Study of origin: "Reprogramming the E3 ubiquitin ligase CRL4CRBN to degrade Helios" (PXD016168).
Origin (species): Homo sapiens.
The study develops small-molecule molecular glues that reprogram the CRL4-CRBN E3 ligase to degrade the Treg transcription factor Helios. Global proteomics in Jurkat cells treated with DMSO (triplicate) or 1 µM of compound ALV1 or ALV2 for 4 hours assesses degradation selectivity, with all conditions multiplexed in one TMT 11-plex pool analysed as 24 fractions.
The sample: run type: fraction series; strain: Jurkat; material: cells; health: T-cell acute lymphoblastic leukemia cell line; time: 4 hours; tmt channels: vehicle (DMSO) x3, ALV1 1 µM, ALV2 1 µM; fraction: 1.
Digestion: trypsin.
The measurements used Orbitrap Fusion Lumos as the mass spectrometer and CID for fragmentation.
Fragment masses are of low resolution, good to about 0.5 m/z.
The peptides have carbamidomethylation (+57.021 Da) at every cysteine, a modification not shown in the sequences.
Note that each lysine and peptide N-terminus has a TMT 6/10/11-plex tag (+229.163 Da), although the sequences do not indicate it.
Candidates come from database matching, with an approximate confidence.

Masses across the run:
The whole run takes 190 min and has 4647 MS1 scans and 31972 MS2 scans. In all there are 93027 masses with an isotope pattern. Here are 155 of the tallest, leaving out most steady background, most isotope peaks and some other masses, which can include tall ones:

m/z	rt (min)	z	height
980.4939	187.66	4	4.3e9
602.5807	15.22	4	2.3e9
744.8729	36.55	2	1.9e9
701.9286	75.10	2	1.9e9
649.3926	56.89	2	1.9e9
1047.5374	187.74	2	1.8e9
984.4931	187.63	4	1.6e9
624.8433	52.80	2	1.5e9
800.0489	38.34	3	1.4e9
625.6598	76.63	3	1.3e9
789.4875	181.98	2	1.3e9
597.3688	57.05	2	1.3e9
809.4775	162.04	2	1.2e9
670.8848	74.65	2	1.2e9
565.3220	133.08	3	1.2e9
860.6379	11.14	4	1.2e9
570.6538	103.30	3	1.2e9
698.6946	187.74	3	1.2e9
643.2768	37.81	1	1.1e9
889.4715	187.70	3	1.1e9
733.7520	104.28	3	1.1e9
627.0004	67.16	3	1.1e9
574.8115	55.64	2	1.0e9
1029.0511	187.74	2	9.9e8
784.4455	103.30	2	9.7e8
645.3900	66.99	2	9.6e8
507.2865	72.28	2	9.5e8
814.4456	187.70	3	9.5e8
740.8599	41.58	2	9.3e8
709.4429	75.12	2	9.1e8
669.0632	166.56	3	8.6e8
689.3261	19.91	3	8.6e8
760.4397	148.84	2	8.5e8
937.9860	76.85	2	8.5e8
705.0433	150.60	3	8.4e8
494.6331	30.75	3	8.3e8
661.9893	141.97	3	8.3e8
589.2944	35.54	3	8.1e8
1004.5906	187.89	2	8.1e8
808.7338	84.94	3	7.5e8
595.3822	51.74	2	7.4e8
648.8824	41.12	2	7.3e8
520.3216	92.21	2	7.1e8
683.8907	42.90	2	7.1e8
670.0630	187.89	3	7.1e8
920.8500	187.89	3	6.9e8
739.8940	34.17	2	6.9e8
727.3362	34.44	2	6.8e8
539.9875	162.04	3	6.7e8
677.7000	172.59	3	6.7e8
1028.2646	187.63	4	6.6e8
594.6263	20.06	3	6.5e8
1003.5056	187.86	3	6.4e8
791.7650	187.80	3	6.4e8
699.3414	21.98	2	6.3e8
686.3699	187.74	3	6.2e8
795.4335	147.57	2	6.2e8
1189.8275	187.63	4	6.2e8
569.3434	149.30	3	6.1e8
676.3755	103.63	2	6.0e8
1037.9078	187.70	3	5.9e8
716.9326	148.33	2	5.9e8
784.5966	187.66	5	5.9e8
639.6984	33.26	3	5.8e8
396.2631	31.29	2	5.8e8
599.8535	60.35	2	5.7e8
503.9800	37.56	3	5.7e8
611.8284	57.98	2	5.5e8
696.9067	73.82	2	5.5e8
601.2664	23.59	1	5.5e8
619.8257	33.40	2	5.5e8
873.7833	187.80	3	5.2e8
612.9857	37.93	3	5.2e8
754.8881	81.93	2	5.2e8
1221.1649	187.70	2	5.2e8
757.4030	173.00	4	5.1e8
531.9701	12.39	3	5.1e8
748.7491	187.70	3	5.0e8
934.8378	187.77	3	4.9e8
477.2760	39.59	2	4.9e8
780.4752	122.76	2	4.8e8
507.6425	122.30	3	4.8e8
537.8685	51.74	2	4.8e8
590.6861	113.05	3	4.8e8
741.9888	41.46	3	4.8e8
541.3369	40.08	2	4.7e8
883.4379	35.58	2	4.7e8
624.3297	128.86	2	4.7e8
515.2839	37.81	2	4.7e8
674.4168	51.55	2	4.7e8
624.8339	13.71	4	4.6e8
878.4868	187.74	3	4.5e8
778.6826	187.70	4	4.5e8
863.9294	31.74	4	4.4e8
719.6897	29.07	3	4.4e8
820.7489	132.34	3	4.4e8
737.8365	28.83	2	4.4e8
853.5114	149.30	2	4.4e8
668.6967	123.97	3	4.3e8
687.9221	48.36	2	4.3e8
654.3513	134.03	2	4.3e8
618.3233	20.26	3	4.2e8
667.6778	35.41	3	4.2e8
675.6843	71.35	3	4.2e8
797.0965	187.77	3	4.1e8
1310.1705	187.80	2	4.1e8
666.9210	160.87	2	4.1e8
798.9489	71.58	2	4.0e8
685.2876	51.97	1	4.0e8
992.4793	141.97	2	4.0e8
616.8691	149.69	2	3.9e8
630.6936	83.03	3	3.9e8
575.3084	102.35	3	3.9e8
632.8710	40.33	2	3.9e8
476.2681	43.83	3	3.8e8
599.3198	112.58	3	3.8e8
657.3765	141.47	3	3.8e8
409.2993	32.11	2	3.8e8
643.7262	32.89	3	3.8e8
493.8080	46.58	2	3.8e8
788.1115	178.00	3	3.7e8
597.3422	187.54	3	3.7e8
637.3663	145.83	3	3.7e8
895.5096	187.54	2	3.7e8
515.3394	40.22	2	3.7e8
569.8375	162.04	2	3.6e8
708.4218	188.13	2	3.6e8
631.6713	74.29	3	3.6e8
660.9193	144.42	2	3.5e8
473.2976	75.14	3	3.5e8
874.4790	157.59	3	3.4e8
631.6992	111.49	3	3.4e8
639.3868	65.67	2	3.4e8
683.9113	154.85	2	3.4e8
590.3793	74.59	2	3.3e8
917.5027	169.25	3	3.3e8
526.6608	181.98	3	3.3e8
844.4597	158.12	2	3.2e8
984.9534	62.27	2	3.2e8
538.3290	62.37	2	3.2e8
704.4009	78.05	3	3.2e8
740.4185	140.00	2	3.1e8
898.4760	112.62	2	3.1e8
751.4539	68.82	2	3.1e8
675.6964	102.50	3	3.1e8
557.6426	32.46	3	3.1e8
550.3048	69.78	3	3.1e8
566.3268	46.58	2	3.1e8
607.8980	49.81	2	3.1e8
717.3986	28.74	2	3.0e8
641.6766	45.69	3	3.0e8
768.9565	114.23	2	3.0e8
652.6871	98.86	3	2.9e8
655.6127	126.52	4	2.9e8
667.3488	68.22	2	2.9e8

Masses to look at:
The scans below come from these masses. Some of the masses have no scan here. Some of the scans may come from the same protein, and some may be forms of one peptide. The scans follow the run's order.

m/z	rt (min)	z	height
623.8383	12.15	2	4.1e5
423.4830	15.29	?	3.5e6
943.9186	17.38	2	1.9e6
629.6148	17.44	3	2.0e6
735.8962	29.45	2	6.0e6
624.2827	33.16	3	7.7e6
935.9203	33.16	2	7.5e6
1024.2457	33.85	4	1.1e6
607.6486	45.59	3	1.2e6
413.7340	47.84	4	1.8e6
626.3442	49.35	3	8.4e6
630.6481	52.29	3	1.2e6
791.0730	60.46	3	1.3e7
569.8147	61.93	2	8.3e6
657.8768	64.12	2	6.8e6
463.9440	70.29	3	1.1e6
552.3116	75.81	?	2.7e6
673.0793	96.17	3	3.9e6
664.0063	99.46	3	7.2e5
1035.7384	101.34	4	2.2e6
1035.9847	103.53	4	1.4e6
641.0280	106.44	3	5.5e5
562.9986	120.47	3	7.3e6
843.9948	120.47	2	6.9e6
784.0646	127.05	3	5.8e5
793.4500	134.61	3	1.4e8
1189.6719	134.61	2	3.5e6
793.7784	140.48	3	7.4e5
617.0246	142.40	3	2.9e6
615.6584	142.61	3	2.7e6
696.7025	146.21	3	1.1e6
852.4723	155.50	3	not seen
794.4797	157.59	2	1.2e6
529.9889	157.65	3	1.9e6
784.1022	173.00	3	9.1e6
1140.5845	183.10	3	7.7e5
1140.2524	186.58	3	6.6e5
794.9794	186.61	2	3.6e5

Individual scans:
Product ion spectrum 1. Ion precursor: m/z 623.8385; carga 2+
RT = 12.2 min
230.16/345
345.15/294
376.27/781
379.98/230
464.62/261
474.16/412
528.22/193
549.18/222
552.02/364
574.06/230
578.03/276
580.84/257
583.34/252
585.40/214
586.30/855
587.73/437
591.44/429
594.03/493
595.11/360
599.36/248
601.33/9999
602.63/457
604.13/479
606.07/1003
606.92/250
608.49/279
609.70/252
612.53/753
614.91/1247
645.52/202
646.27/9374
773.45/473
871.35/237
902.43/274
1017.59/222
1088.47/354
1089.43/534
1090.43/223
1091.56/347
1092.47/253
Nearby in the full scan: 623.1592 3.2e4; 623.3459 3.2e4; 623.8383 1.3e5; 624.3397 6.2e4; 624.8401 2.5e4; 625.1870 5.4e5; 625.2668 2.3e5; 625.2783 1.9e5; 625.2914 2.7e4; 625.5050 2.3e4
Assignments: 376.27 -> y1 +K | 601.33 -> y3 +PQ | 773.45 -> y5 +GD | 902.43 -> y6 +E | 345.15 -> b1 +D | 474.16 -> b2 +E | 646.27 -> b4 +GD | 871.35 -> b6 +PQ | 583.34 -> y3-H2O | 614.91 -> precursor-H2O++
Peptide call: DEGDPQK - 95%
From: Lymphoid enhancer-binding factor 1 (LEF1, Q9UJU2)

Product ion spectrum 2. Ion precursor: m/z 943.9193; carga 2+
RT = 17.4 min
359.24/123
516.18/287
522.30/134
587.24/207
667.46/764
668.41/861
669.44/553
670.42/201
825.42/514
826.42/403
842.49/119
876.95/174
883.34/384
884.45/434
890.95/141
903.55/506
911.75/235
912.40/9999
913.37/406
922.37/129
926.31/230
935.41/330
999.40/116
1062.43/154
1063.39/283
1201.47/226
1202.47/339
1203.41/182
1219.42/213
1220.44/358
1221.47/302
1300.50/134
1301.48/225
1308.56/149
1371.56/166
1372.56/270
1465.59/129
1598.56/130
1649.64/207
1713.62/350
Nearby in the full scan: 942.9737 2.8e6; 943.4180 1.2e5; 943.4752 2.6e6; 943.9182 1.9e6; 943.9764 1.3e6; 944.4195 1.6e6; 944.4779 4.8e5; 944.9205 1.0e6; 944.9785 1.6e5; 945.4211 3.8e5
Assignments: 516.18 -> y4 | 587.24 -> y5 +A | 359.24 -> b1 +E | 522.30 -> b2 +Y | 825.42 -> b5 +TSD | 1201.47 -> b8 +DM(ox)N | 1300.50 -> b9 +V | 1371.56 -> b10 +A | 668.41 -> y6-H2O | 922.37 -> b6-H2O | 912.40 -> a6
Peptide call: EYTSDDM(ox)NVAPEDR - 90%
From: Brefeldin A-inhibited guanine nucleotide-exchange protein 1 (ARFGEF1, Q9Y6D6)

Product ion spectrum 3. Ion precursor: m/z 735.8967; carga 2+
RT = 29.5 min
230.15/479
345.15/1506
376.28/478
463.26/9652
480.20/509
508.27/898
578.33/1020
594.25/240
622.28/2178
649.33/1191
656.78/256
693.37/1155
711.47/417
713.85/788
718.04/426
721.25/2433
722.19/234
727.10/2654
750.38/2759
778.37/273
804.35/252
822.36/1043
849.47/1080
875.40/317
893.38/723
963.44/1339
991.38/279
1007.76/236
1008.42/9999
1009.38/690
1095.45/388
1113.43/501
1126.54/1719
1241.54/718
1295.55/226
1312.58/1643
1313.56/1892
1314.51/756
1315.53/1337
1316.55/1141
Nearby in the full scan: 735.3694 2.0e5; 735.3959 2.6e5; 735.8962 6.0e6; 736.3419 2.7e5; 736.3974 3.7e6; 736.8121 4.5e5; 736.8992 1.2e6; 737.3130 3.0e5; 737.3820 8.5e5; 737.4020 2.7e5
Assignments: no assignments
Peptide call: no peptide assigned

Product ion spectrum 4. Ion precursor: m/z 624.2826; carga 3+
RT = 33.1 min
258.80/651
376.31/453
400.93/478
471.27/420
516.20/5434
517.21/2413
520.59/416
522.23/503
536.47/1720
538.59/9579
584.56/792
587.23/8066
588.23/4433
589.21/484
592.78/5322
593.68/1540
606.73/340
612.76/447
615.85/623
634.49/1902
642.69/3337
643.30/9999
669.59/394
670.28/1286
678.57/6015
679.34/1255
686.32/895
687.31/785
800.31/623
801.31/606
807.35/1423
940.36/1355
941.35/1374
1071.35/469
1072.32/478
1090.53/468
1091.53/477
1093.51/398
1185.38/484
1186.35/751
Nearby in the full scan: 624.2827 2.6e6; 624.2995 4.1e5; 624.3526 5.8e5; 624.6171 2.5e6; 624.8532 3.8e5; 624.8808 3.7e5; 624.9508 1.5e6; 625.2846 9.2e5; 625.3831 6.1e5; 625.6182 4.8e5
Relative to scan 2, this peptide measures about 16.00 Da lighter. The peaks in common include that scan's b2, y4 and y5. Moved by the same mass: scan 2's b8 to 1185.38.
Assignments: 516.20 -> y4 | 258.80 -> y4++ | 587.23 -> y5 +A | 686.32 -> y6 +V | 800.31 -> y7 +N | 400.93 -> y7++ | 522.23 -> b2 +EY | 940.36 -> b6 | 1071.35 -> b7 +M | 536.47 -> b7++ | 1185.38 -> b8 +N | 642.69 -> b9++ +V | 678.57 -> b10++ +A | 615.85 -> y11-H2O++ | 807.35 -> b5-H2O | 517.21 -> y4 iso1
Peptide call: EYTSDDMNVAPEDR - 90%
From: Brefeldin A-inhibited guanine nucleotide-exchange protein 1 (ARFGEF1, Q9Y6D6)

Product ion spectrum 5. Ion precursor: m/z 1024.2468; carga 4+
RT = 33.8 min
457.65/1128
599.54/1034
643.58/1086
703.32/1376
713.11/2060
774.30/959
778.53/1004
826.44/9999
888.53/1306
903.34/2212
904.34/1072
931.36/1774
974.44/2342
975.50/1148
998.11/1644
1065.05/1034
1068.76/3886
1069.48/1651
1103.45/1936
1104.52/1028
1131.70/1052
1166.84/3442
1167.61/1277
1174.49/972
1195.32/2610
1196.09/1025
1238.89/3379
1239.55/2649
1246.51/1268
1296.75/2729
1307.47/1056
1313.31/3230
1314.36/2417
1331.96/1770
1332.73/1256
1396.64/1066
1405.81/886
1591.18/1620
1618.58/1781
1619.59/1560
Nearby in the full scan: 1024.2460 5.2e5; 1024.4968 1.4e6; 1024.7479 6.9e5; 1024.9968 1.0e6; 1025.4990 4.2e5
Assignments: 457.65 -> y6++ | 643.58 -> y10++ | 1068.76 -> y19++ | 1166.84 -> y21++ +PV | 1195.32 -> y22++ +G | 1238.89 -> y23++ +S | 826.44 -> y23+++ | 931.36 -> y26+++ +EAD | 998.11 -> y28+++ +AE | 703.32 -> b5 | 774.30 -> b6 +A | 903.34 -> b7 +E | 974.44 -> b8 +A | 1103.45 -> b9 +E | 1174.49 -> b10 +A | 1618.58 -> b14 | 1591.18 -> b31++ | 904.34 -> b7 iso1 | 975.50 -> b8 iso1 | 1104.52 -> b9 iso1 | 1619.59 -> b14 iso1
Peptide call: EASGEAEAEAEEADSGPVPGGERPAGEGQGEPTSRPK - 90%
From: Calmodulin-regulated spectrin-associated protein 3 (CAMSAP3, Q9P1Y5)

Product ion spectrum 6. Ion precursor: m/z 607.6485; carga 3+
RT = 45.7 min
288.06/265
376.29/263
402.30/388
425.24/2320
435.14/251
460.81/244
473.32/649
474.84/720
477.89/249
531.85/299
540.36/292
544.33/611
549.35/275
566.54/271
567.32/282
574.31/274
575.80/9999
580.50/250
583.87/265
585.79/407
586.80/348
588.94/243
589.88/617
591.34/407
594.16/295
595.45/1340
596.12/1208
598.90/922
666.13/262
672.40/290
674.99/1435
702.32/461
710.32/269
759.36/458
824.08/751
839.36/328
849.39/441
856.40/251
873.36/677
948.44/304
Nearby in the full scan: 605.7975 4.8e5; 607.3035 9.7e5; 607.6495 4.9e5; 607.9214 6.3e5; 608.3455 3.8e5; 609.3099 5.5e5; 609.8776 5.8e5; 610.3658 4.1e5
Assignments: 402.30 -> y3 +NIR | 473.32 -> y4 +A | 544.33 -> y5 +A | 672.40 -> y6 +Q | 759.36 -> y7 +S | 873.36 -> y8 +N | 574.31 -> b3 +CIA | 702.32 -> b4 +Q | 849.39 -> b5 +M(ox) | 425.24 -> b5++ | 948.44 -> b6 +V | 531.85 -> b7++ +N | 674.99 -> b10++ +SQA | 710.32 -> b11++ +A | 856.40 -> y8-NH3
Peptide call: CIAQM(ox)VNSQAANIR - 99%
From: Brefeldin A-inhibited guanine nucleotide-exchange protein 1 (ARFGEF1, Q9Y6D6) (or a close relative)

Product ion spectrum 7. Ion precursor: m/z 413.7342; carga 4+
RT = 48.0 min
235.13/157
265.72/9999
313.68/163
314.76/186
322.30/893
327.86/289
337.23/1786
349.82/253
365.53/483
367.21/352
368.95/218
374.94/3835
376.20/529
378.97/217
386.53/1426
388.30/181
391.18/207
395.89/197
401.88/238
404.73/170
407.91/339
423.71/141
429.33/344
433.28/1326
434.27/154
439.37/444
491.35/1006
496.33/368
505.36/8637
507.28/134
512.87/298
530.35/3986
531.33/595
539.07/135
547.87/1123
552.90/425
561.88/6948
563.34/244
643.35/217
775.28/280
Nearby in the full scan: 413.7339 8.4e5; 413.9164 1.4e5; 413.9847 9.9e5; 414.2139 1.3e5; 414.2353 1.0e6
Assignments: 433.28 -> y2 +GK | 530.35 -> y3 +P | 265.72 -> y3++ | 322.30 -> y4++ +L | 439.37 -> y6++ +PH | 512.87 -> y7++ +F | 563.34 -> y8++ +T | 367.21 -> b1 +H | 775.28 -> b4 +CTF | 505.36 -> b6++ +PH | 337.23 -> b6+++ | 561.88 -> b7++ +L | 374.94 -> b7+++ | 496.33 -> b6-H2O++ | 552.90 -> b7-H2O++ | 434.27 -> y2 iso1 | 531.33 -> y3 iso1
Peptide call: HCTFPHLPGK - 99%
From: Deubiquitinating protein VCPIP1 (VCPIP1, Q96JH7)

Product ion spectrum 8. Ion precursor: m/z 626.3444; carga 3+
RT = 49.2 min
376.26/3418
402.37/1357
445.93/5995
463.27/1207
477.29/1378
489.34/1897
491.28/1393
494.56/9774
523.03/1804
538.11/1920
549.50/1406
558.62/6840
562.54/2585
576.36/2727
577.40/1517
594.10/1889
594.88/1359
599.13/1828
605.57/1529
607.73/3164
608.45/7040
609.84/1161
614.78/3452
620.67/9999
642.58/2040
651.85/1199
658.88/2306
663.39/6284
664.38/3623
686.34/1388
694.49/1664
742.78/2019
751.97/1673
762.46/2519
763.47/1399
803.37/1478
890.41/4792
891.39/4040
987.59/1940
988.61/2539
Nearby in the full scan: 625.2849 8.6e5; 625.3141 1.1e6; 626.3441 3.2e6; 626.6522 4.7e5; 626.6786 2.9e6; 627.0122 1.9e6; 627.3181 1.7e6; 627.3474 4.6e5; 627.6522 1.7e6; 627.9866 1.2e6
Assignments: 376.26 -> y1 +K | 489.34 -> y2 +L | 576.36 -> y3 +S | 663.39 -> y4 +S | 762.46 -> y5 +V | 987.59 -> y8 +PGA | 538.11 -> y9++ +S | 803.37 -> b5 | 402.37 -> b5++ | 890.41 -> b6 +S | 523.03 -> b8++ +PG | 558.62 -> b9++ +A | 607.73 -> b10++ +V | 445.93 -> y7++ or b6++ | 494.56 -> y8++ or b7++ | 620.67 -> precursor-H2O+++ | 763.47 -> y5 iso1
Peptide call: DSFSHSPGAVSSLK - 99%
From: WD repeat and coiled-coil-containing protein (WDCP, Q9H6R7)

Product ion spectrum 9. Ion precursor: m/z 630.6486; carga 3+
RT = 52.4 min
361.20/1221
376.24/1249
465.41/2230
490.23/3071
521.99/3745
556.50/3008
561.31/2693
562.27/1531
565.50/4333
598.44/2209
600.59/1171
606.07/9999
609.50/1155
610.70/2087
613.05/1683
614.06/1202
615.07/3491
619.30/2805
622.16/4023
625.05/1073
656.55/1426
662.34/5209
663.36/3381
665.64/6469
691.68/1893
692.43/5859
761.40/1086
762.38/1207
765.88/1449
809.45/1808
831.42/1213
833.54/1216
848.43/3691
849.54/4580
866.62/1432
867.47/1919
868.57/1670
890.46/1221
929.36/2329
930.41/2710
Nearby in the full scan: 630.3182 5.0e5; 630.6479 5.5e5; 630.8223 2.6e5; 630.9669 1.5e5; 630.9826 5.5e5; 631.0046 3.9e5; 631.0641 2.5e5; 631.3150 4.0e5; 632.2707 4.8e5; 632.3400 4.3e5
Assignments: 361.20 -> y3 +SVR | 490.23 -> y4 +E | 561.31 -> y5 +A | 662.34 -> y6 +T | 761.40 -> y7 +V | 848.43 -> y8 +S | 929.36 -> b6 | 521.99 -> b7++ +I | 565.50 -> b8++ +S | 615.07 -> b9++ +V | 665.64 -> b10++ +T | 831.42 -> y8-NH3 | 556.50 -> b8-H2O++ | 606.07 -> b9-H2O++ | 656.55 -> b10-H2O++ | 849.54 -> b14-H2O++
Peptide call: QDPDEDISVTAESVR - 99%
From: Mitogen-activated protein kinase kinase kinase 11 (MAP3K11, Q16584)

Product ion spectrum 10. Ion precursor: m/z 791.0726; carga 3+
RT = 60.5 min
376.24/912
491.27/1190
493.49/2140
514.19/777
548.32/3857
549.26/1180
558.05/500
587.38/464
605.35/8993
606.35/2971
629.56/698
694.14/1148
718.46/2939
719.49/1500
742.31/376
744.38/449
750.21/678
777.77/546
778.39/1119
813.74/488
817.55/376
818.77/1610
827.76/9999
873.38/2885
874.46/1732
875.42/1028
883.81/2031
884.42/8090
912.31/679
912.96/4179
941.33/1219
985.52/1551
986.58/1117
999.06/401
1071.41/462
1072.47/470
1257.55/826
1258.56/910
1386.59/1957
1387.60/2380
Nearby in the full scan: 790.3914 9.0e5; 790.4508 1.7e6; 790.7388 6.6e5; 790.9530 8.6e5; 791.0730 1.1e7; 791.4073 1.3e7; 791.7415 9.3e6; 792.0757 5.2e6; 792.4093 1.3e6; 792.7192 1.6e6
Assignments: 376.24 -> y1 +K | 491.27 -> y2 +D | 548.32 -> y3 +G | 605.35 -> y4 +G | 718.46 -> y5 +L | 817.55 -> y6 +V | 985.52 -> y8 +PA | 493.49 -> y8++ | 558.05 -> y9++ +E | 750.21 -> y13++ | 744.38 -> b4 | 873.38 -> b5 +E | 1071.41 -> b7 +PT | 1257.55 -> b9 +GE | 629.56 -> b9++ | 1386.59 -> b10 +E | 694.14 -> b10++ | 742.31 -> b11++ +P | 777.77 -> b12++ +A | 827.76 -> b13++ +V | 884.42 -> b14++ +L | 912.31 -> b15++ +G | 941.33 -> b16++ +G | 587.38 -> y4-H2O | 549.26 -> y3 iso1 | 606.35 -> y4 iso1 | 719.49 -> y5 iso1 | 874.46 -> b5 iso1 | 986.58 -> y8 iso1
Peptide call: QEEQEPTGEEPAVLGGDK - 99%
From: DNA oxidative demethylase ALKBH2 (ALKBH2, Q6NS38)

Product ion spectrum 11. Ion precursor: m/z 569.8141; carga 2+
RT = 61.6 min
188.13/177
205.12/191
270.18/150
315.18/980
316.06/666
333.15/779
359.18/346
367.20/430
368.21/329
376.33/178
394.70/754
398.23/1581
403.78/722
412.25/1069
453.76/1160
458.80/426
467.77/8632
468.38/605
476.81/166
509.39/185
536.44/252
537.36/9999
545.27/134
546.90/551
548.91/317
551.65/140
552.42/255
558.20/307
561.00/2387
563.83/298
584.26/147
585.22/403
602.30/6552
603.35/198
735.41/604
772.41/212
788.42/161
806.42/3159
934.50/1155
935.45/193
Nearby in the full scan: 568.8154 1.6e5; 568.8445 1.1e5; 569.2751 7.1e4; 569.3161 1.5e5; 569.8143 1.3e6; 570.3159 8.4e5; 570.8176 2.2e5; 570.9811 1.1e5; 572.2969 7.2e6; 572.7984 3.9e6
Assignments: 205.12 -> y1 +W | 333.15 -> y2 +Q | 602.30 -> y5 +PTA | 772.41 -> y7 +GI | 367.20 -> b1 +H | 537.36 -> b3 +GI | 735.41 -> b5 +PT | 806.42 -> b6 +A | 403.78 -> b6++ | 934.50 -> b7 +Q | 467.77 -> b7++ | 315.18 -> y2-H2O | 584.26 -> y5-H2O | 585.22 -> y5-NH3 | 788.42 -> b6-H2O | 561.00 -> precursor-H2O++ | 603.35 -> y5 iso1 | 935.45 -> b7 iso1
Peptide call: HGIPTAQW - 99%
From: Trifunctional purine biosynthetic protein adenosine-3 (GART, P22102)

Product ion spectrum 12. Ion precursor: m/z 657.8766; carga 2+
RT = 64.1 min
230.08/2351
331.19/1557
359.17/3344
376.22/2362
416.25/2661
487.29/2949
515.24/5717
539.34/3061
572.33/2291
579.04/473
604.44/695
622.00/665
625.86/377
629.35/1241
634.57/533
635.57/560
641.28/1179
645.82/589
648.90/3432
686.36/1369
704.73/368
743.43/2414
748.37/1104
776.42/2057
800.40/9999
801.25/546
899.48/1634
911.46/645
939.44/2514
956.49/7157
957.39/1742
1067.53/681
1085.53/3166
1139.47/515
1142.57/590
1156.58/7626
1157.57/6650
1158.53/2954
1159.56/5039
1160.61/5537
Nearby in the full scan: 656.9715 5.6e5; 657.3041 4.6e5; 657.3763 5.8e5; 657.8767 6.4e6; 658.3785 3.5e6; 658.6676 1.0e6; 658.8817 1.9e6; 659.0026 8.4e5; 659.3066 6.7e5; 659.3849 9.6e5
Assignments: 376.22 -> y1 +K | 539.34 -> y2 +Y | 686.36 -> y3 +F | 743.43 -> y4 +G | 800.40 -> y5 +G | 899.48 -> y6 +V | 956.49 -> y7 +G | 359.17 -> b1 +E | 416.25 -> b2 +G | 515.24 -> b3 +V | 572.33 -> b4 +G | 629.35 -> b5 +G | 776.42 -> b6 +F | 939.44 -> b7 +Y | 331.19 -> a1 | 487.29 -> a3 | 748.37 -> a6 | 911.46 -> a7 | 648.90 -> precursor-H2O++ | 801.25 -> y5 iso1 | 957.39 -> y7 iso1
Peptide call: EGVGGFYK - 99%
From: Solute carrier family 25 member 32 (SLC25A32, Q9H2D1)

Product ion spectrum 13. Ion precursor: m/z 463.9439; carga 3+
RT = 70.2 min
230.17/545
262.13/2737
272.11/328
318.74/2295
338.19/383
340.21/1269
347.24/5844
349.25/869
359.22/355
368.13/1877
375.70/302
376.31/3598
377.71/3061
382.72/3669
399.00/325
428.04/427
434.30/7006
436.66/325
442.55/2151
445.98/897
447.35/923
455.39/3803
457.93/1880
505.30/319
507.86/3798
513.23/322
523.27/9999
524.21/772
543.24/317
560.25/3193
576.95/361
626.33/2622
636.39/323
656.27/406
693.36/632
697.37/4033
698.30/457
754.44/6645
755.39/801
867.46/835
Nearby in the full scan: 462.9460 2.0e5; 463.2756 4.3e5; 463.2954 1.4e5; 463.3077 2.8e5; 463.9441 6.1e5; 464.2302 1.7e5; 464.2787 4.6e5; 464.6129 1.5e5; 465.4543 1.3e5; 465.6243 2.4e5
Assignments: 376.31 -> y1 +K | 523.27 -> y2 +M(ox) | 262.13 -> y2++ | 636.39 -> y3 +L | 318.74 -> y3++ | 693.36 -> y4 +G | 347.24 -> y4++ | 382.72 -> y5++ +A | 513.23 -> b3 +EPG | 626.33 -> b4 +I | 697.37 -> b5 +A | 349.25 -> b5++ | 754.44 -> b6 +G | 377.71 -> b6++ | 867.46 -> b7 +L | 434.30 -> b7++ | 507.86 -> b8++ +M(ox) | 505.30 -> y2-H2O | 340.21 -> b5-H2O++ | 457.93 -> precursor-H2O+++ | 524.21 -> y2 iso1 | 698.30 -> b5 iso1 | 755.39 -> b6 iso1
Peptide call: EPGIAGLM(ox)K - 99%
From: Thymocyte nuclear protein 1 (THYN1, Q9P016)

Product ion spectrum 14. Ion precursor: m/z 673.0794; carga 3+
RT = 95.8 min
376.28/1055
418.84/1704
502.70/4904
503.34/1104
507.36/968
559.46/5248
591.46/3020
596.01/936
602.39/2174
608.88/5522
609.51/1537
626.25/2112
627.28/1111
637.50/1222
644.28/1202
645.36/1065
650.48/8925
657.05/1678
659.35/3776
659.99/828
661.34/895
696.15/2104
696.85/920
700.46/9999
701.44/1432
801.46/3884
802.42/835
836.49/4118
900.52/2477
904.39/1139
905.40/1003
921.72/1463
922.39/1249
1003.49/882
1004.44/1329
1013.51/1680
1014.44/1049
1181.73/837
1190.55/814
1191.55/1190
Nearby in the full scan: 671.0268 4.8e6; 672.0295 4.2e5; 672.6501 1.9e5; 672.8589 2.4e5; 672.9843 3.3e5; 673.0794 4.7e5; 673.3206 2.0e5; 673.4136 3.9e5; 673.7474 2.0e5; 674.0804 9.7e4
Assignments: 376.28 -> y1 +K | 700.46 -> y4 +PQV | 801.46 -> y5 +T | 900.52 -> y6 +V | 1013.51 -> y7 +I | 507.36 -> y7++ | 1181.73 -> y9 +PA | 591.46 -> y9++ | 659.99 -> y10++ +H | 602.39 -> b4 | 836.49 -> b6 +PH | 418.84 -> b6++ | 1004.44 -> b8 +PA | 502.70 -> b8++ | 559.46 -> b9++ +I | 608.88 -> b10++ +V | 659.35 -> b11++ +T | 650.48 -> b11-H2O++ | 701.44 -> y4 iso1 | 802.42 -> y5 iso1 | 1014.44 -> y7 iso1
Peptide call: TTGIPHPAIVTPQVK - 99%
From: Lymphoid enhancer-binding factor 1 (LEF1, Q9UJU2)

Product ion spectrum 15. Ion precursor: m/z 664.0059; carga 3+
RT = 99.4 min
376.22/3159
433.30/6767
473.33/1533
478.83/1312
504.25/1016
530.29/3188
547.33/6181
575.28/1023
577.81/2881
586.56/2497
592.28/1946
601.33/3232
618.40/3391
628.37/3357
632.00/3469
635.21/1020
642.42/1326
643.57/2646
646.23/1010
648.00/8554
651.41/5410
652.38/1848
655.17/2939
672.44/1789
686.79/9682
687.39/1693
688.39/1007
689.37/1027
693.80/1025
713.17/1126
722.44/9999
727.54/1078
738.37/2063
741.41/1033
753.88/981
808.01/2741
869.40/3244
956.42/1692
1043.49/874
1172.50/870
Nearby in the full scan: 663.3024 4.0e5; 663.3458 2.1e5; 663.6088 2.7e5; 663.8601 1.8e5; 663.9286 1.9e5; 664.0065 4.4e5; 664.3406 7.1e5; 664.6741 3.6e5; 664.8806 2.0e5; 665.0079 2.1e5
Assignments: 376.22 -> y1 +K | 433.30 -> y2 +G | 547.33 -> y3 +N | 618.40 -> y4 +A | 689.37 -> y5 +A | 738.37 -> b4 | 869.40 -> b5 +M | 956.42 -> b6 +S | 478.83 -> b6++ | 1043.49 -> b7 +S | 1172.50 -> b8 +E | 651.41 -> b9++ +E | 686.79 -> b10++ +A | 722.44 -> b11++ +A | 808.01 -> b13++ +NG | 530.29 -> y3-NH3 | 601.33 -> y4-NH3 | 672.44 -> y5-NH3 | 577.81 -> b8-H2O++ | 642.42 -> b9-H2O++
Peptide call: MYTIMSSEEAANGK - 99%
From: CCR4-NOT transcription complex subunit 6 (CNOT6, Q9ULM6)

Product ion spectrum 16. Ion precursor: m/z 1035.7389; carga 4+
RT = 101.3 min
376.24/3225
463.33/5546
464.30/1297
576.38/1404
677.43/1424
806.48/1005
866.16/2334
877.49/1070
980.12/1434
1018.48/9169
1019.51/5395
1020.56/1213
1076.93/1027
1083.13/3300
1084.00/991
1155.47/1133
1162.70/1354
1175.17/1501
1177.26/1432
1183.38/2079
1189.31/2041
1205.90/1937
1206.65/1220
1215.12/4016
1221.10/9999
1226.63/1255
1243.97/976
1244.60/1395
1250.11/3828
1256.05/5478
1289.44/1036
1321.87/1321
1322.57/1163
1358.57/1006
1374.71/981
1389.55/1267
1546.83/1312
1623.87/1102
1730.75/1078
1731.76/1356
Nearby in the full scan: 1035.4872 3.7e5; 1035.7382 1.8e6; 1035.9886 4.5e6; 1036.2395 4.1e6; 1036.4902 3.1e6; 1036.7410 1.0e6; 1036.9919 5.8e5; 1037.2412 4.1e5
Assignments: 376.24 -> y1 +K | 463.33 -> y2 +S | 576.38 -> y3 +L | 677.43 -> y4 +T | 806.48 -> y5 +E | 877.49 -> y6 +A | 1083.13 -> y18++ | 1205.90 -> y21++ +SSA | 1244.60 -> b9 | 1358.57 -> b10 +N | 1730.75 -> b14 | 1289.44 -> b22++ | 1389.55 -> b24++ +EA | 1226.63 -> b9-H2O | 1018.48 -> b7 or y17++ | 464.30 -> y2 iso1
Peptide call: SLQDDTEPENGSDISSAENEQTEADQATAAETLSK - 90%
From: Brefeldin A-inhibited guanine nucleotide-exchange protein 1 (ARFGEF1, Q9Y6D6)

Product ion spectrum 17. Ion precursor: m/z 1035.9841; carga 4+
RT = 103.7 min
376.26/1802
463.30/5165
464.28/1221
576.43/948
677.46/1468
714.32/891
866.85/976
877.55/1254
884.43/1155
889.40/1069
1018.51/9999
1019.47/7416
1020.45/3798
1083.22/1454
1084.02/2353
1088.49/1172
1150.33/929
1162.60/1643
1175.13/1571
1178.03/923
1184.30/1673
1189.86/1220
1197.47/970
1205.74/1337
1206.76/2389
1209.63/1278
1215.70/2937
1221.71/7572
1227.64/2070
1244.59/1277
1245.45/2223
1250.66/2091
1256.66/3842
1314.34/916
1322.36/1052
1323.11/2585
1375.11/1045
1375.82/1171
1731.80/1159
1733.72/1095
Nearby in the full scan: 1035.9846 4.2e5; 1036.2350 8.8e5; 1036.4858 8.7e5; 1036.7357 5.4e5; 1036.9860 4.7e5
Against scan 16, this peptide measures about 0.98 Da heavier. Shared peaks include that scan's b9, y1, y2, y3, y4, y6, y18++ and y21++.
Assignments: 376.26 -> y1 +K | 463.30 -> y2 +S | 576.43 -> y3 +L | 677.46 -> y4 +T | 877.55 -> y6 +AE | 1083.22 -> y18++ | 1205.74 -> y21++ +SSA | 889.40 -> b6 | 1244.59 -> b9 +EPE | 1731.80 -> b14 | 1175.13 -> b20++ | 1227.64 -> b9-NH3 | 1018.51 -> b7 or y17++ | 464.28 -> y2 iso1
Peptide call: SLQDDTEPEN(deam)GSDISSAENEQTEADQATAAETLSK - 65%; SLQDDTEPENGSDISSAEN(deam)EQTEADQATAAETLSK - 5%
From: Brefeldin A-inhibited guanine nucleotide-exchange protein 1 (ARFGEF1, Q9Y6D6), if the peptide is right

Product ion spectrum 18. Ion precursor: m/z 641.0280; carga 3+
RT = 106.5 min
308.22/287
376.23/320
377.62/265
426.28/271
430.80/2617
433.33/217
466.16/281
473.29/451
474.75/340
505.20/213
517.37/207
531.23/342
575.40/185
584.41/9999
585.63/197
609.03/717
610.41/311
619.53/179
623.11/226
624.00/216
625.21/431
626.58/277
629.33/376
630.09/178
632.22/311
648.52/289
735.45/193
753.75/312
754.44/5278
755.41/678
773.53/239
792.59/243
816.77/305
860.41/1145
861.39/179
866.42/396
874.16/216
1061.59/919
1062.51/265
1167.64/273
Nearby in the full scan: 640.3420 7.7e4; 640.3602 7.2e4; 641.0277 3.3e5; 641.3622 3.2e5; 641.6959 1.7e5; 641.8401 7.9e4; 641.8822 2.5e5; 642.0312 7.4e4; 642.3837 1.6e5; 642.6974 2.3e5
Assignments: 376.23 -> y1 +K | 505.20 -> y2 +E | 860.41 -> y5 +PEE | 430.80 -> y5++ | 1167.64 -> y8 +PPL | 584.41 -> y8++ | 754.44 -> b5 | 426.28 -> b6++ +P | 474.75 -> b7++ +P | 1061.59 -> b8 +L | 531.23 -> b8++ | 773.53 -> b12++ | 755.41 -> b5 iso1 | 861.39 -> y5 iso1 | 1062.51 -> b8 iso1
Peptide call: APNLEPPLPEEEK - 90%
From: Endoribonuclease ZC3H12A (ZC3H12A, Q5D1E8)

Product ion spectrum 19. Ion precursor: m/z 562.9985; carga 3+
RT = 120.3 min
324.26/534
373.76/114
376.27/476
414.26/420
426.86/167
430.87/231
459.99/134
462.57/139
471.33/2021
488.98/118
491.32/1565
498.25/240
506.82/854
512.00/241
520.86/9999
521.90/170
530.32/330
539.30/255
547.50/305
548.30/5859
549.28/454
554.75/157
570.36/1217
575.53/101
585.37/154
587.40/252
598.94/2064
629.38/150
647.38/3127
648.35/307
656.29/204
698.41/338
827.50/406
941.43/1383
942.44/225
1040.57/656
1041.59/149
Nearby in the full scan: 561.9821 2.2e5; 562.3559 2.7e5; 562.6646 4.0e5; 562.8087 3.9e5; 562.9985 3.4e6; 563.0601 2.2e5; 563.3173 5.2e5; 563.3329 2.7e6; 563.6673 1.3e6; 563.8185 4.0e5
Assignments: 376.27 -> y1 +K | 491.32 -> y2 +D | 548.30 -> y3 +G | 647.38 -> y4 +V | 324.26 -> y4++ | 430.87 -> y6++ +NV | 471.33 -> b2 +QL | 585.37 -> b3 +N | 698.41 -> b4 +L | 827.50 -> b5 +E | 414.26 -> b5++ | 941.43 -> b6 +N | 1040.57 -> b7 +V | 520.86 -> b7++ | 570.36 -> b8++ +V | 598.94 -> b9++ +G | 530.32 -> y3-H2O | 512.00 -> b7-H2O++ | 549.28 -> y3 iso1 | 648.35 -> y4 iso1 | 942.44 -> b6 iso1 | 1041.59 -> b7 iso1
Peptide call: QLNLENVVGDK - 99%
From: Origin recognition complex subunit 4 (ORC4, O43929)

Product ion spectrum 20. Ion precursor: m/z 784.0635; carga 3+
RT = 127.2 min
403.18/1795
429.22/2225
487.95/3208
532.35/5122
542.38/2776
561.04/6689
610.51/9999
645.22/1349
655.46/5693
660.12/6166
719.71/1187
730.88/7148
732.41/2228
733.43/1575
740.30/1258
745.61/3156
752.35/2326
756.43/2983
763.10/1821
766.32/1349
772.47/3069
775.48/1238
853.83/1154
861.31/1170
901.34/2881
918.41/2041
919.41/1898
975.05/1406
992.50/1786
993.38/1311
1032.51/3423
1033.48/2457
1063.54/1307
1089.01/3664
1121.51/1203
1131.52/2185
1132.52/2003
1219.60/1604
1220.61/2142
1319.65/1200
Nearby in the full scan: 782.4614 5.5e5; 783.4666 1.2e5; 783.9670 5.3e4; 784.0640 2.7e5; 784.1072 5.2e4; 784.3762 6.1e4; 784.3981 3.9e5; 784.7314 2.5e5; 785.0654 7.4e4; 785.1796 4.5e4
Assignments: 403.18 -> y3 +DIR | 532.35 -> y4 +E | 645.22 -> y5 +L | 732.41 -> y6 +S | 861.31 -> y7 +E | 918.41 -> y8 +G | 1032.51 -> y9 +N | 1131.52 -> y10 +V | 992.50 -> b8 | 1063.54 -> b9 +A | 561.04 -> b10++ +G | 1219.60 -> b11 +V | 610.51 -> b11++ | 660.12 -> b12++ +V | 745.61 -> b14++ +NG | 853.83 -> b16++ +ES | 1089.01 -> b20++ | 993.38 -> b8 iso1 | 1033.48 -> y9 iso1
Peptide call: EMGSATSVAGVVNGESLEDIR - 99%
From: Protein HIRA (HIRA, P54198)

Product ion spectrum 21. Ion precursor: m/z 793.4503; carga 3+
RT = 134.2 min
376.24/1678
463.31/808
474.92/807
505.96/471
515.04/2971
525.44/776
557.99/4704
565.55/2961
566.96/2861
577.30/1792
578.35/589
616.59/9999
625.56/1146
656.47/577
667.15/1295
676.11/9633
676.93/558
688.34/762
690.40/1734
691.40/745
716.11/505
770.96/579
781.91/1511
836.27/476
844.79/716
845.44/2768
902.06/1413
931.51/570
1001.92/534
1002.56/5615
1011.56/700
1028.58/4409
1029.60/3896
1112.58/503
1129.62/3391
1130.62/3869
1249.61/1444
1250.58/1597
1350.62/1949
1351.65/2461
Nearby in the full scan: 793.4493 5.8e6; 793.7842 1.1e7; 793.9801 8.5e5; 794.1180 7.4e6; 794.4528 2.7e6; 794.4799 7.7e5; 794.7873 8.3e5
Assignments: 376.24 -> y1 +K | 463.31 -> y2 +S | 577.30 -> y3 +N | 690.40 -> y4 +I | 931.51 -> y6 +QI | 1028.58 -> y7 +P | 515.04 -> y7++ | 1129.62 -> y8 +T | 565.55 -> y8++ | 716.11 -> y11++ +TTV | 688.34 -> b5 | 474.92 -> b7++ +PY | 1249.61 -> b10 +TTV | 625.56 -> b10++ | 1350.62 -> b11 +T | 676.11 -> b11++ | 845.44 -> b14++ +PQI | 1001.92 -> b17++ +INS | 1011.56 -> y7-NH3 | 1112.58 -> y8-NH3 | 656.47 -> y10-H2O++ | 566.96 -> b9-H2O++ | 616.59 -> b10-H2O++ | 578.35 -> y3 iso1 | 691.40 -> y4 iso1
Peptide call: LSGSNPYTTVTPQIINSK - 99%
From: Alpha-actinin-4 (ACTN4, O43707)

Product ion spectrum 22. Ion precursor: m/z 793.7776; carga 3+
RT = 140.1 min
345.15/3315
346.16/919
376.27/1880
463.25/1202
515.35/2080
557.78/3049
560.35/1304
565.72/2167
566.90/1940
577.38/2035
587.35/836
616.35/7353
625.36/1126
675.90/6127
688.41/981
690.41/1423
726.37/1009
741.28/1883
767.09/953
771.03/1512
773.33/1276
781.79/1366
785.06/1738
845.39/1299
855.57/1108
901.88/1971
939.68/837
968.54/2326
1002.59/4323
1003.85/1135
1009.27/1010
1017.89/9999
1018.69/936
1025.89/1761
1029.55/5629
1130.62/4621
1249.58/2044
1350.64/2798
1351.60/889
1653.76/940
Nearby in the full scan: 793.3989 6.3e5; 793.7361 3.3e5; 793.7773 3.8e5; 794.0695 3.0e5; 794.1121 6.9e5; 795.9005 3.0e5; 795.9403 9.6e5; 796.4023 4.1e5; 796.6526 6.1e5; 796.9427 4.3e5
Relative to scan 21, the neutral mass is about 0.98 Da heavier. Shared peaks include that scan's b11++, b14++, y1, y2, y3, y4, y7++ and y8++.
Assignments: 376.27 -> y1 +K | 463.25 -> y2 +S | 577.38 -> y3 +N | 690.41 -> y4 +I | 1029.55 -> y7 +PQ(deam)I | 515.35 -> y7++ | 1130.62 -> y8 +T | 565.72 -> y8++ | 688.41 -> b5 | 1249.58 -> b10 | 625.36 -> b10++ | 1350.64 -> b11 +T | 675.90 -> b11++ | 845.39 -> b14++ +PQ(deam)I | 901.88 -> b15++ +I | 1002.59 -> b17++ +NS | 560.35 -> y3-NH3 | 616.35 -> b10-H2O++ | 1351.60 -> b11 iso1
Peptide call: LSGSNPYTTVTPQ(deam)IINSK - 95%
From: Alpha-actinin-4 (ACTN4, O43707)

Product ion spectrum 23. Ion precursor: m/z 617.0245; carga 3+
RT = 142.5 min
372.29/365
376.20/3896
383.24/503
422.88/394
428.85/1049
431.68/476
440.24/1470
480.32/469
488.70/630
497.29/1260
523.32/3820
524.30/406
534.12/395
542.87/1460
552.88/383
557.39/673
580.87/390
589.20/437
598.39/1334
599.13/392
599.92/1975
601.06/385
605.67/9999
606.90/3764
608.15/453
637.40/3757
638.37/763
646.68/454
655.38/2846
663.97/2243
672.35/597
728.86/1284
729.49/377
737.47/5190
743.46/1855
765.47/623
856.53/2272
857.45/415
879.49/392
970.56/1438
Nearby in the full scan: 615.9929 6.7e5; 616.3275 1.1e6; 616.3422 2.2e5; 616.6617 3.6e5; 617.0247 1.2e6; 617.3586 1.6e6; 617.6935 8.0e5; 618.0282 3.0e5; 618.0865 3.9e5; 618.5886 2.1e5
Assignments: 376.20 -> y1 +K | 523.32 -> y2 +F | 637.40 -> y3 +N | 765.47 -> y4 +Q | 383.24 -> y4++ | 879.49 -> y5 +N | 440.24 -> y5++ | 497.29 -> y6++ +N | 557.39 -> b3 +TLI | 672.35 -> b4 +D | 743.46 -> b5 +A | 856.53 -> b6 +L | 428.85 -> b6++ | 970.56 -> b7 +N | 542.87 -> b8++ +N | 663.97 -> b10++ +QN | 737.47 -> b11++ +F | 728.86 -> b11-H2O++ or b11-NH3++ | 524.30 -> y2 iso1 | 638.37 -> y3 iso1 | 857.45 -> b6 iso1
Peptide call: TLIDALNNQNFK - 99%
From: DNA annealing helicase and endonuclease ZRANB3 (ZRANB3, Q5FWF4)

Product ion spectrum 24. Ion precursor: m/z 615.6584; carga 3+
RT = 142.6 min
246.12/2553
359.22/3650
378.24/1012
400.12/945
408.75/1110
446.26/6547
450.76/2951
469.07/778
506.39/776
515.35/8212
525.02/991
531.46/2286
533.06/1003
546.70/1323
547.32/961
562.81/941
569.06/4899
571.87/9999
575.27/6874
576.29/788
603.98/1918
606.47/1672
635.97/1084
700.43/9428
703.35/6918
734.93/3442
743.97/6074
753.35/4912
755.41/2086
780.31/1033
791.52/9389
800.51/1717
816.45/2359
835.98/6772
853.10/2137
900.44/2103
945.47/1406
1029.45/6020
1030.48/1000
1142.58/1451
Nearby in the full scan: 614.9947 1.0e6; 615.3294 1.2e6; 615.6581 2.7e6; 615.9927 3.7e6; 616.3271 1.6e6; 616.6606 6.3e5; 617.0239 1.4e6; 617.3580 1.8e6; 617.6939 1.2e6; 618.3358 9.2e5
Assignments: 246.12 -> y2 +AR | 359.22 -> y3 +I | 446.26 -> y4 +S | 575.27 -> y5 +E | 703.35 -> y6 +Q | 816.45 -> y7 +L | 408.75 -> y7++ | 945.47 -> y8 +E | 546.70 -> y9++ +F | 753.35 -> b5 | 900.44 -> b6 +F | 450.76 -> b6++ | 1029.45 -> b7 +E | 515.35 -> b7++ | 1142.58 -> b8 +L | 571.87 -> b8++ | 635.97 -> b9++ +Q | 700.43 -> b10++ +E | 743.97 -> b11++ +S | 800.51 -> b12++ +I | 835.98 -> b13++ +A | 506.39 -> b7-H2O++ | 562.81 -> b8-H2O++ | 734.93 -> b11-H2O++ | 791.52 -> b12-H2O++ | 576.29 -> y5 iso1 | 1030.48 -> b7 iso1
Peptide call: SSTTFFELQESIAR - 99%
From: Deubiquitinating protein VCPIP1 (VCPIP1, Q96JH7)

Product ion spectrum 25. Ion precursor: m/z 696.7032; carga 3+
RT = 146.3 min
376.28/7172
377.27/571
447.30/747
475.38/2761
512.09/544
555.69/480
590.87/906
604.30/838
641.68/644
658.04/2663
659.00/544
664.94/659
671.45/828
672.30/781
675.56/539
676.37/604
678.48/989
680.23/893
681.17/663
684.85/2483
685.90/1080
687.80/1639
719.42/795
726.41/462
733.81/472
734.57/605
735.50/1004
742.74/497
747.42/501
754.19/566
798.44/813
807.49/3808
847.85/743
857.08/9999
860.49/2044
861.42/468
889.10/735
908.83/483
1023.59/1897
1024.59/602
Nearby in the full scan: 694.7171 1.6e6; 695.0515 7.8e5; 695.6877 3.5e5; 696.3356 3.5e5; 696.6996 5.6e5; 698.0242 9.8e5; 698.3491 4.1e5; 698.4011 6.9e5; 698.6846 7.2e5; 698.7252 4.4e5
Assignments: 376.28 -> y1 +K | 475.38 -> y2 +V | 604.30 -> y3 +E | 719.42 -> y4 +D | 671.45 -> y10++ | 735.50 -> y11++ +Q | 747.42 -> b4 | 860.49 -> b5 +I | 1023.59 -> b6 +Y | 807.49 -> b12++ | 857.08 -> b13++ +V | 726.41 -> y11-H2O++ | 676.37 -> b10-H2O++ | 798.44 -> b12-H2O++ | 377.27 -> y1 iso1 | 861.42 -> b5 iso1 | 1024.59 -> b6 iso1
Peptide call: LFQ(deam)QIYSDGSDEVK - 55%; LFQQ(deam)IYSDGSDEVK - 40%
From: Protein SGT1 homolog (SUGT1, Q9Y2Z0)

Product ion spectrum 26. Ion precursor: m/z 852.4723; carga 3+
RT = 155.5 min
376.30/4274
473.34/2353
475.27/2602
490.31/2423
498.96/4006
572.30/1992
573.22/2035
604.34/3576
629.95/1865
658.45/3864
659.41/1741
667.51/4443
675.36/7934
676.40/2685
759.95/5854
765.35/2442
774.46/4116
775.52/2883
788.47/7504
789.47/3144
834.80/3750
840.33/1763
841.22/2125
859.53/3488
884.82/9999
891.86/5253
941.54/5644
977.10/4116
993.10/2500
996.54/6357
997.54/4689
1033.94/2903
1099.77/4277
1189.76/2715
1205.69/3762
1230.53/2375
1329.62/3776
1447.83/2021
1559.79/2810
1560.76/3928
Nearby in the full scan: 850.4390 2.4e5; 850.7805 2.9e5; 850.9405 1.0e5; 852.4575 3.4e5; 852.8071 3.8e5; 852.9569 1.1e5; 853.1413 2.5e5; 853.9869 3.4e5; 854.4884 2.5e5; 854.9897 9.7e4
Assignments: 376.30 -> y1 +K | 490.31 -> y2 +N | 604.34 -> y3 +N | 675.36 -> y4 +A | 788.47 -> y5 +I | 859.53 -> y6 +A | 996.54 -> y7 +H | 891.86 -> y15++ | 1099.77 -> y19++ | 572.30 -> b3 +QTI | 774.46 -> b5 +SN(deam) | 667.51 -> b11++ | 1559.79 -> b13 +LI | 884.82 -> b15++ +HA | 1033.94 -> b18++ +IAN | 473.34 -> y2-NH3 | 1205.69 -> y9-NH3 | 629.95 -> b10-H2O++ | 658.45 -> b11-H2O++ | 498.96 -> y12+++ or y7++ | 840.33 -> b14-H2O++ or b14-NH3++ | 676.40 -> y4 iso1 | 789.47 -> y5 iso1 | 997.54 -> y7 iso1
Peptide call: QTISN(deam)ACGTIGLIHAIANNK - 95%
From: Ubiquitin carboxyl-terminal hydrolase isozyme L3 (UCHL3, P15374)

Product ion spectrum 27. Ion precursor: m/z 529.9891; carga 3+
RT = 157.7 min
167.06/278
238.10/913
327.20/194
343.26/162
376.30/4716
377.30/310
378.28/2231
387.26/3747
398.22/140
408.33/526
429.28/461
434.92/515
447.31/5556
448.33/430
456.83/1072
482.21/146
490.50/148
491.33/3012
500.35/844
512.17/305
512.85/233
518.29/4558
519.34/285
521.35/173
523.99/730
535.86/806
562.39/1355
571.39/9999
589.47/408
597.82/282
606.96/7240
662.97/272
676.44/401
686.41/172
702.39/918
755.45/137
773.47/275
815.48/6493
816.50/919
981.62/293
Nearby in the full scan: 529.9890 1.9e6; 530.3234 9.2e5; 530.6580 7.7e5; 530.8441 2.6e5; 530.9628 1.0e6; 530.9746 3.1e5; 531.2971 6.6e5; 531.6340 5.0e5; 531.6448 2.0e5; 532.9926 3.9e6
Assignments: 376.30 -> y1 +K | 447.31 -> y2 +A | 518.29 -> y3 +A | 589.47 -> y4 +A | 676.44 -> y5 +S | 773.47 -> y6 +P | 387.26 -> y6++ | 343.26 -> b1 +I | 702.39 -> b4 +PFD | 815.48 -> b5 +L | 408.33 -> b5++ | 456.83 -> b6++ +P | 535.86 -> b8++ +SA | 606.96 -> b10++ +AA | 429.28 -> y2-H2O | 378.28 -> y6-H2O++ | 434.92 -> y7-H2O++ | 981.62 -> b7-H2O | 491.33 -> b7-H2O++ | 562.39 -> b9-H2O++ | 597.82 -> b10-H2O++ | 500.35 -> y3-H2O or b7++ | 571.39 -> b9++ or y4-H2O | 523.99 -> precursor-H2O+++ | 377.30 -> y1 iso1 | 448.33 -> y2 iso1 | 519.34 -> y3 iso1 | 816.50 -> b5 iso1
Peptide call: IPFDLPSAAAK - 99%
From: DNA annealing helicase and endonuclease ZRANB3 (ZRANB3, Q5FWF4)

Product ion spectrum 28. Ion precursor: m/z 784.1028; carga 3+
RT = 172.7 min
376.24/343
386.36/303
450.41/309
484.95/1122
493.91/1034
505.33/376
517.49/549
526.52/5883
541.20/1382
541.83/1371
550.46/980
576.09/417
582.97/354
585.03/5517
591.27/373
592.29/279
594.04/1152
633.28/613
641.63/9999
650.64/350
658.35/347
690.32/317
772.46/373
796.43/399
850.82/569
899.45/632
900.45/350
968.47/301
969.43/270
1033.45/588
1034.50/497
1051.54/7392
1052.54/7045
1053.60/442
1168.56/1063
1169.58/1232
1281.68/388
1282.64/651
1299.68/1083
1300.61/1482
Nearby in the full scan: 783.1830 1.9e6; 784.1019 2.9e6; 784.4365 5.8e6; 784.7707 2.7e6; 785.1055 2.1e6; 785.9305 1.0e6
Assignments: 376.24 -> y1 +K | 505.33 -> y2 +E | 633.28 -> y3 +Q | 796.43 -> y4 +Y | 1051.54 -> y7 +PGT | 526.52 -> y7++ | 582.97 -> y8++ +I | 658.35 -> b4 | 899.45 -> b6 +LQ | 493.91 -> b7++ +S | 550.46 -> b8++ +L | 594.04 -> b9++ +S | 1299.68 -> b10 +I | 1033.45 -> y7-H2O | 968.47 -> b7-H2O | 541.20 -> b8-H2O++ | 1168.56 -> b9-H2O | 1169.58 -> b9-NH3 | 585.03 -> b9-H2O++ | 1281.68 -> b10-H2O | 1282.64 -> b10-NH3 | 641.63 -> b10-H2O++ | 900.45 -> b6 iso1
Peptide call: DLAELQSLSIPGTYQEK - 99%
From: Centrosomal protein of 72 kDa (CEP72, Q9P209)

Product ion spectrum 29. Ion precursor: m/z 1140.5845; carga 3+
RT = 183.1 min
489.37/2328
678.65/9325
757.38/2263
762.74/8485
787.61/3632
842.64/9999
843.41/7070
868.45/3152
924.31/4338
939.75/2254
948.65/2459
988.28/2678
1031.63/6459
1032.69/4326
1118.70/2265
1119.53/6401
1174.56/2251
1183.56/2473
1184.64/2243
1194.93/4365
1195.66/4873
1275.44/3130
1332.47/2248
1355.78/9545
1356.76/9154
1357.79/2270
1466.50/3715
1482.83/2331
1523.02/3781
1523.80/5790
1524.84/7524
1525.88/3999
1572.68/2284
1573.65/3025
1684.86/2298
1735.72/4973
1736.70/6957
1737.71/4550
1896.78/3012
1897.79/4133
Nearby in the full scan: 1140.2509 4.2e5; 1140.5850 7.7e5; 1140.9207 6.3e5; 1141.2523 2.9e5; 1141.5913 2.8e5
Assignments: 489.37 -> y2 +LK | 1031.63 -> y7 | 1355.78 -> y10 +PQV | 1523.80 -> y12 +PA | 842.64 -> y13++ +C | 924.31 -> y14++ +Y | 1118.70 -> y19++ | 1275.44 -> y22++ +PN(deam)T | 1332.47 -> y24++ +GG | 1482.83 -> y27++ +EGD | 757.38 -> b5 | 1573.65 -> b15 | 787.61 -> b15++ | 1736.70 -> b16 +Y | 1896.78 -> b17 +C | 948.65 -> b17++ | 1194.93 -> b22++ | 1466.50 -> b27++ | 1523.02 -> b28++ +L | 939.75 -> b17-H2O++ | 988.28 -> y16++ or b18-H2O++ | 1032.69 -> y7 iso1 | 1356.76 -> y10 iso1 | 1737.71 -> b16 iso1 | 1897.79 -> b17 iso1
Peptide call: LLEGDGGPN(deam)TGGM(ox)GAYCPAPQVSNDLLLK - 60%; LLEGDGGPNTGGM(ox)GAYCPAPQ(deam)VSNDLLLK - 10%; LLEGDGGPNTGGM(ox)GAYCPAPQVSNDLLLK with an M+1 precursor - 10%; LLEGDGGPNTGGM(ox)GAYCPAPQVSN(deam)DLLLK - 5%
From: Trifunctional purine biosynthetic protein adenosine-3 (GART, P22102)

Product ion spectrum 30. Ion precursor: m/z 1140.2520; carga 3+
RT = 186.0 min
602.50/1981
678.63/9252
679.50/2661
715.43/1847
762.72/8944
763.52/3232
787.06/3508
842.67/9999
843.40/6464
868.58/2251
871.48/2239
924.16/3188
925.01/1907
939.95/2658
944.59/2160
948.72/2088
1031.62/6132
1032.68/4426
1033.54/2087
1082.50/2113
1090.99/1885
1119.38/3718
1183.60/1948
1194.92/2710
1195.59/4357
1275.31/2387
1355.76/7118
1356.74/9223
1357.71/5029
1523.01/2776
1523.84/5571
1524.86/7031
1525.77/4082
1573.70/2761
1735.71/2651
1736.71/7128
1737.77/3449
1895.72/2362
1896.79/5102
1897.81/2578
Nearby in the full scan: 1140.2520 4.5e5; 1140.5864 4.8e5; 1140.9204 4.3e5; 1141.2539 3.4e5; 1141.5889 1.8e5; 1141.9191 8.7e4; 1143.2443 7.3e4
Assignments: 602.50 -> y3 +LLK | 715.43 -> y4 +L | 944.59 -> y6 +ND | 1031.62 -> y7 +S | 1355.76 -> y10 +PQV | 678.63 -> y10++ | 1523.84 -> y12 +PA | 762.72 -> y12++ | 842.67 -> y13++ +C | 924.16 -> y14++ +Y | 871.48 -> b7 | 1082.50 -> b9 +PN | 1183.60 -> b10 +T | 787.06 -> b15++ | 1735.71 -> b16 +Y | 868.58 -> b16++ | 1895.72 -> b17 +C | 948.72 -> b17++ | 1194.92 -> b22++
Peptide call: LLEGDGGPNTGGM(ox)GAYCPAPQVSNDLLLK - 90%
From: Trifunctional purine biosynthetic protein adenosine-3 (GART, P22102)

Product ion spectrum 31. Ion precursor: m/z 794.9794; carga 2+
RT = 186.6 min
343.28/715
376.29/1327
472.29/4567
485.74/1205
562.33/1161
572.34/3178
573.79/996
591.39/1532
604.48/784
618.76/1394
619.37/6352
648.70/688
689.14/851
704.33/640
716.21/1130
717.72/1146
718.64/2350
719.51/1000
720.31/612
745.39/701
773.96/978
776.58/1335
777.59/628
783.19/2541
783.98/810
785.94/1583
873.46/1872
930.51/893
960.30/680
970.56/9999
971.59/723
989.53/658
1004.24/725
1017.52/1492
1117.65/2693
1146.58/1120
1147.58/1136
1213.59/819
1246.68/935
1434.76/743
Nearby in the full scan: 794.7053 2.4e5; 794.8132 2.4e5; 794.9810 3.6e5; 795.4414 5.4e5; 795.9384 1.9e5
Assignments: 376.29 -> y1 +K | 572.34 -> y3 +PV | 776.58 -> y5 +GF | 873.46 -> y6 +P | 970.56 -> y7 +P | 485.74 -> y7++ | 1117.65 -> y8 +F | 1246.68 -> y9 +E | 343.28 -> b1 +L | 472.29 -> b2 +E | 619.37 -> b3 +F | 1017.52 -> b7 | 1213.59 -> b9 +PV | 591.39 -> a3 | 989.53 -> a7 | 785.94 -> precursor-H2O++ | 777.59 -> y5 iso1 | 971.59 -> y7 iso1
Peptide call: LEFPPGFPVK - 99%
From: Ankyrin repeat domain-containing protein 13A (ANKRD13A, Q8IZ07)

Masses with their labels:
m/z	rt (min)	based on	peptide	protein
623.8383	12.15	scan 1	DEGDPQK	LEF1
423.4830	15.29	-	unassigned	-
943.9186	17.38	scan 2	EYTSDDM(ox)NVAPEDR	ARFGEF1
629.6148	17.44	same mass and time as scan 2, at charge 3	EYTSDDM(ox)NVAPEDR	ARFGEF1
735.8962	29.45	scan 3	unassigned	-
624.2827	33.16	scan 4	EYTSDDMNVAPEDR	ARFGEF1
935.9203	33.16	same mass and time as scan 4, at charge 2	EYTSDDMNVAPEDR	ARFGEF1
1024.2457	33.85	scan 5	EASGEAEAEAEEADSGPVPGGERPAGEGQGEPTSRPK	CAMSAP3
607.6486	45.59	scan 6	CIAQM(ox)VNSQAANIR	ARFGEF1 (or a close relative)
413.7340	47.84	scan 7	HCTFPHLPGK	VCPIP1
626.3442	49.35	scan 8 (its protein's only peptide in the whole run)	DSFSHSPGAVSSLK	WDCP (rests on one peptide)
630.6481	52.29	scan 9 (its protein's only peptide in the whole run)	QDPDEDISVTAESVR	MAP3K11 (rests on one peptide)
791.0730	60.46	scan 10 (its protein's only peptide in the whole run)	QEEQEPTGEEPAVLGGDK	ALKBH2 (rests on one peptide)
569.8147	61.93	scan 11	HGIPTAQW	GART
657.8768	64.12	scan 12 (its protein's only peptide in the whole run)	EGVGGFYK	SLC25A32 (rests on one peptide)
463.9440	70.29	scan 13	EPGIAGLM(ox)K	THYN1
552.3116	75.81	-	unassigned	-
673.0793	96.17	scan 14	TTGIPHPAIVTPQVK	LEF1
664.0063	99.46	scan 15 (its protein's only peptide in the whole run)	MYTIMSSEEAANGK	CNOT6 (rests on one peptide)
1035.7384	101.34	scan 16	SLQDDTEPENGSDISSAENEQTEADQATAAETLSK	ARFGEF1
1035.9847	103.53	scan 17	SLQDDTEPEN(deam)GSDISSAENEQTEADQATAAETLSK (uncertain)	ARFGEF1, if the peptide is right
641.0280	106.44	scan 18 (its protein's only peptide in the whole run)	APNLEPPLPEEEK	ZC3H12A (rests on one peptide)
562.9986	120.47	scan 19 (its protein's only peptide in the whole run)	QLNLENVVGDK	ORC4 (rests on one peptide)
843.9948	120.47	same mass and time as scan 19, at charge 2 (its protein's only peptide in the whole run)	QLNLENVVGDK	ORC4 (rests on one peptide)
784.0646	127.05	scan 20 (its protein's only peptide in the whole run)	EMGSATSVAGVVNGESLEDIR	HIRA (rests on one peptide)
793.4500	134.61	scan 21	LSGSNPYTTVTPQIINSK	ACTN4
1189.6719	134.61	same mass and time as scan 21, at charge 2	LSGSNPYTTVTPQIINSK	ACTN4
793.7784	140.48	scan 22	LSGSNPYTTVTPQ(deam)IINSK	ACTN4
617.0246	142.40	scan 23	TLIDALNNQNFK	ZRANB3
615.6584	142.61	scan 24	SSTTFFELQESIAR	VCPIP1
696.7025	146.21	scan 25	LFQ(deam)QIYSDGSDEVK (site uncertain)	SUGT1
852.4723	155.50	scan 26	QTISN(deam)ACGTIGLIHAIANNK	UCHL3
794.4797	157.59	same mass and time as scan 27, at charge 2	IPFDLPSAAAK	ZRANB3
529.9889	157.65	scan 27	IPFDLPSAAAK	ZRANB3
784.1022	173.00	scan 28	DLAELQSLSIPGTYQEK	CEP72
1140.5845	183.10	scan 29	LLEGDGGPN(deam)TGGM(ox)GAYCPAPQVSNDLLLK (modification uncertain)	GART
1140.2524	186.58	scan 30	LLEGDGGPNTGGM(ox)GAYCPAPQVSNDLLLK	GART
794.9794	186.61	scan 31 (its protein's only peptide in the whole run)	LEFPPGFPVK	ANKRD13A (rests on one peptide)

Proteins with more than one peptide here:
- Scans 1 and 14: 2 peptides of Lymphoid enhancer-binding factor 1 (LEF1, Q9UJU2). These scans cover residues 28-34 and 255-269 of its 399 residues.
- Scans 2, 4, 6 and 16: 3 peptides of Brefeldin A-inhibited guanine nucleotide-exchange protein 1 (ARFGEF1, Q9Y6D6). These scans cover residues 275-309, 1259-1272 and 1363-1376 of its 1849 residues. 1 of the peptides could also come from a close relative. Scan 17 may belong here too.
- Scans 7 and 24: 2 peptides of Deubiquitinating protein VCPIP1 (VCPIP1, Q96JH7). These scans cover residues 793-806 and 939-948 of its 1222 residues.
- Scans 11, 29 and 30: 2 peptides of Trifunctional purine biosynthetic protein adenosine-3 (GART, P22102). These scans cover residues 117-124 and 221-249 of its 1010 residues.
- Scans 23 and 27: 2 peptides of DNA annealing helicase and endonuclease ZRANB3 (ZRANB3, Q5FWF4). These scans cover residues 141-152 and 273-283 of its 1079 residues.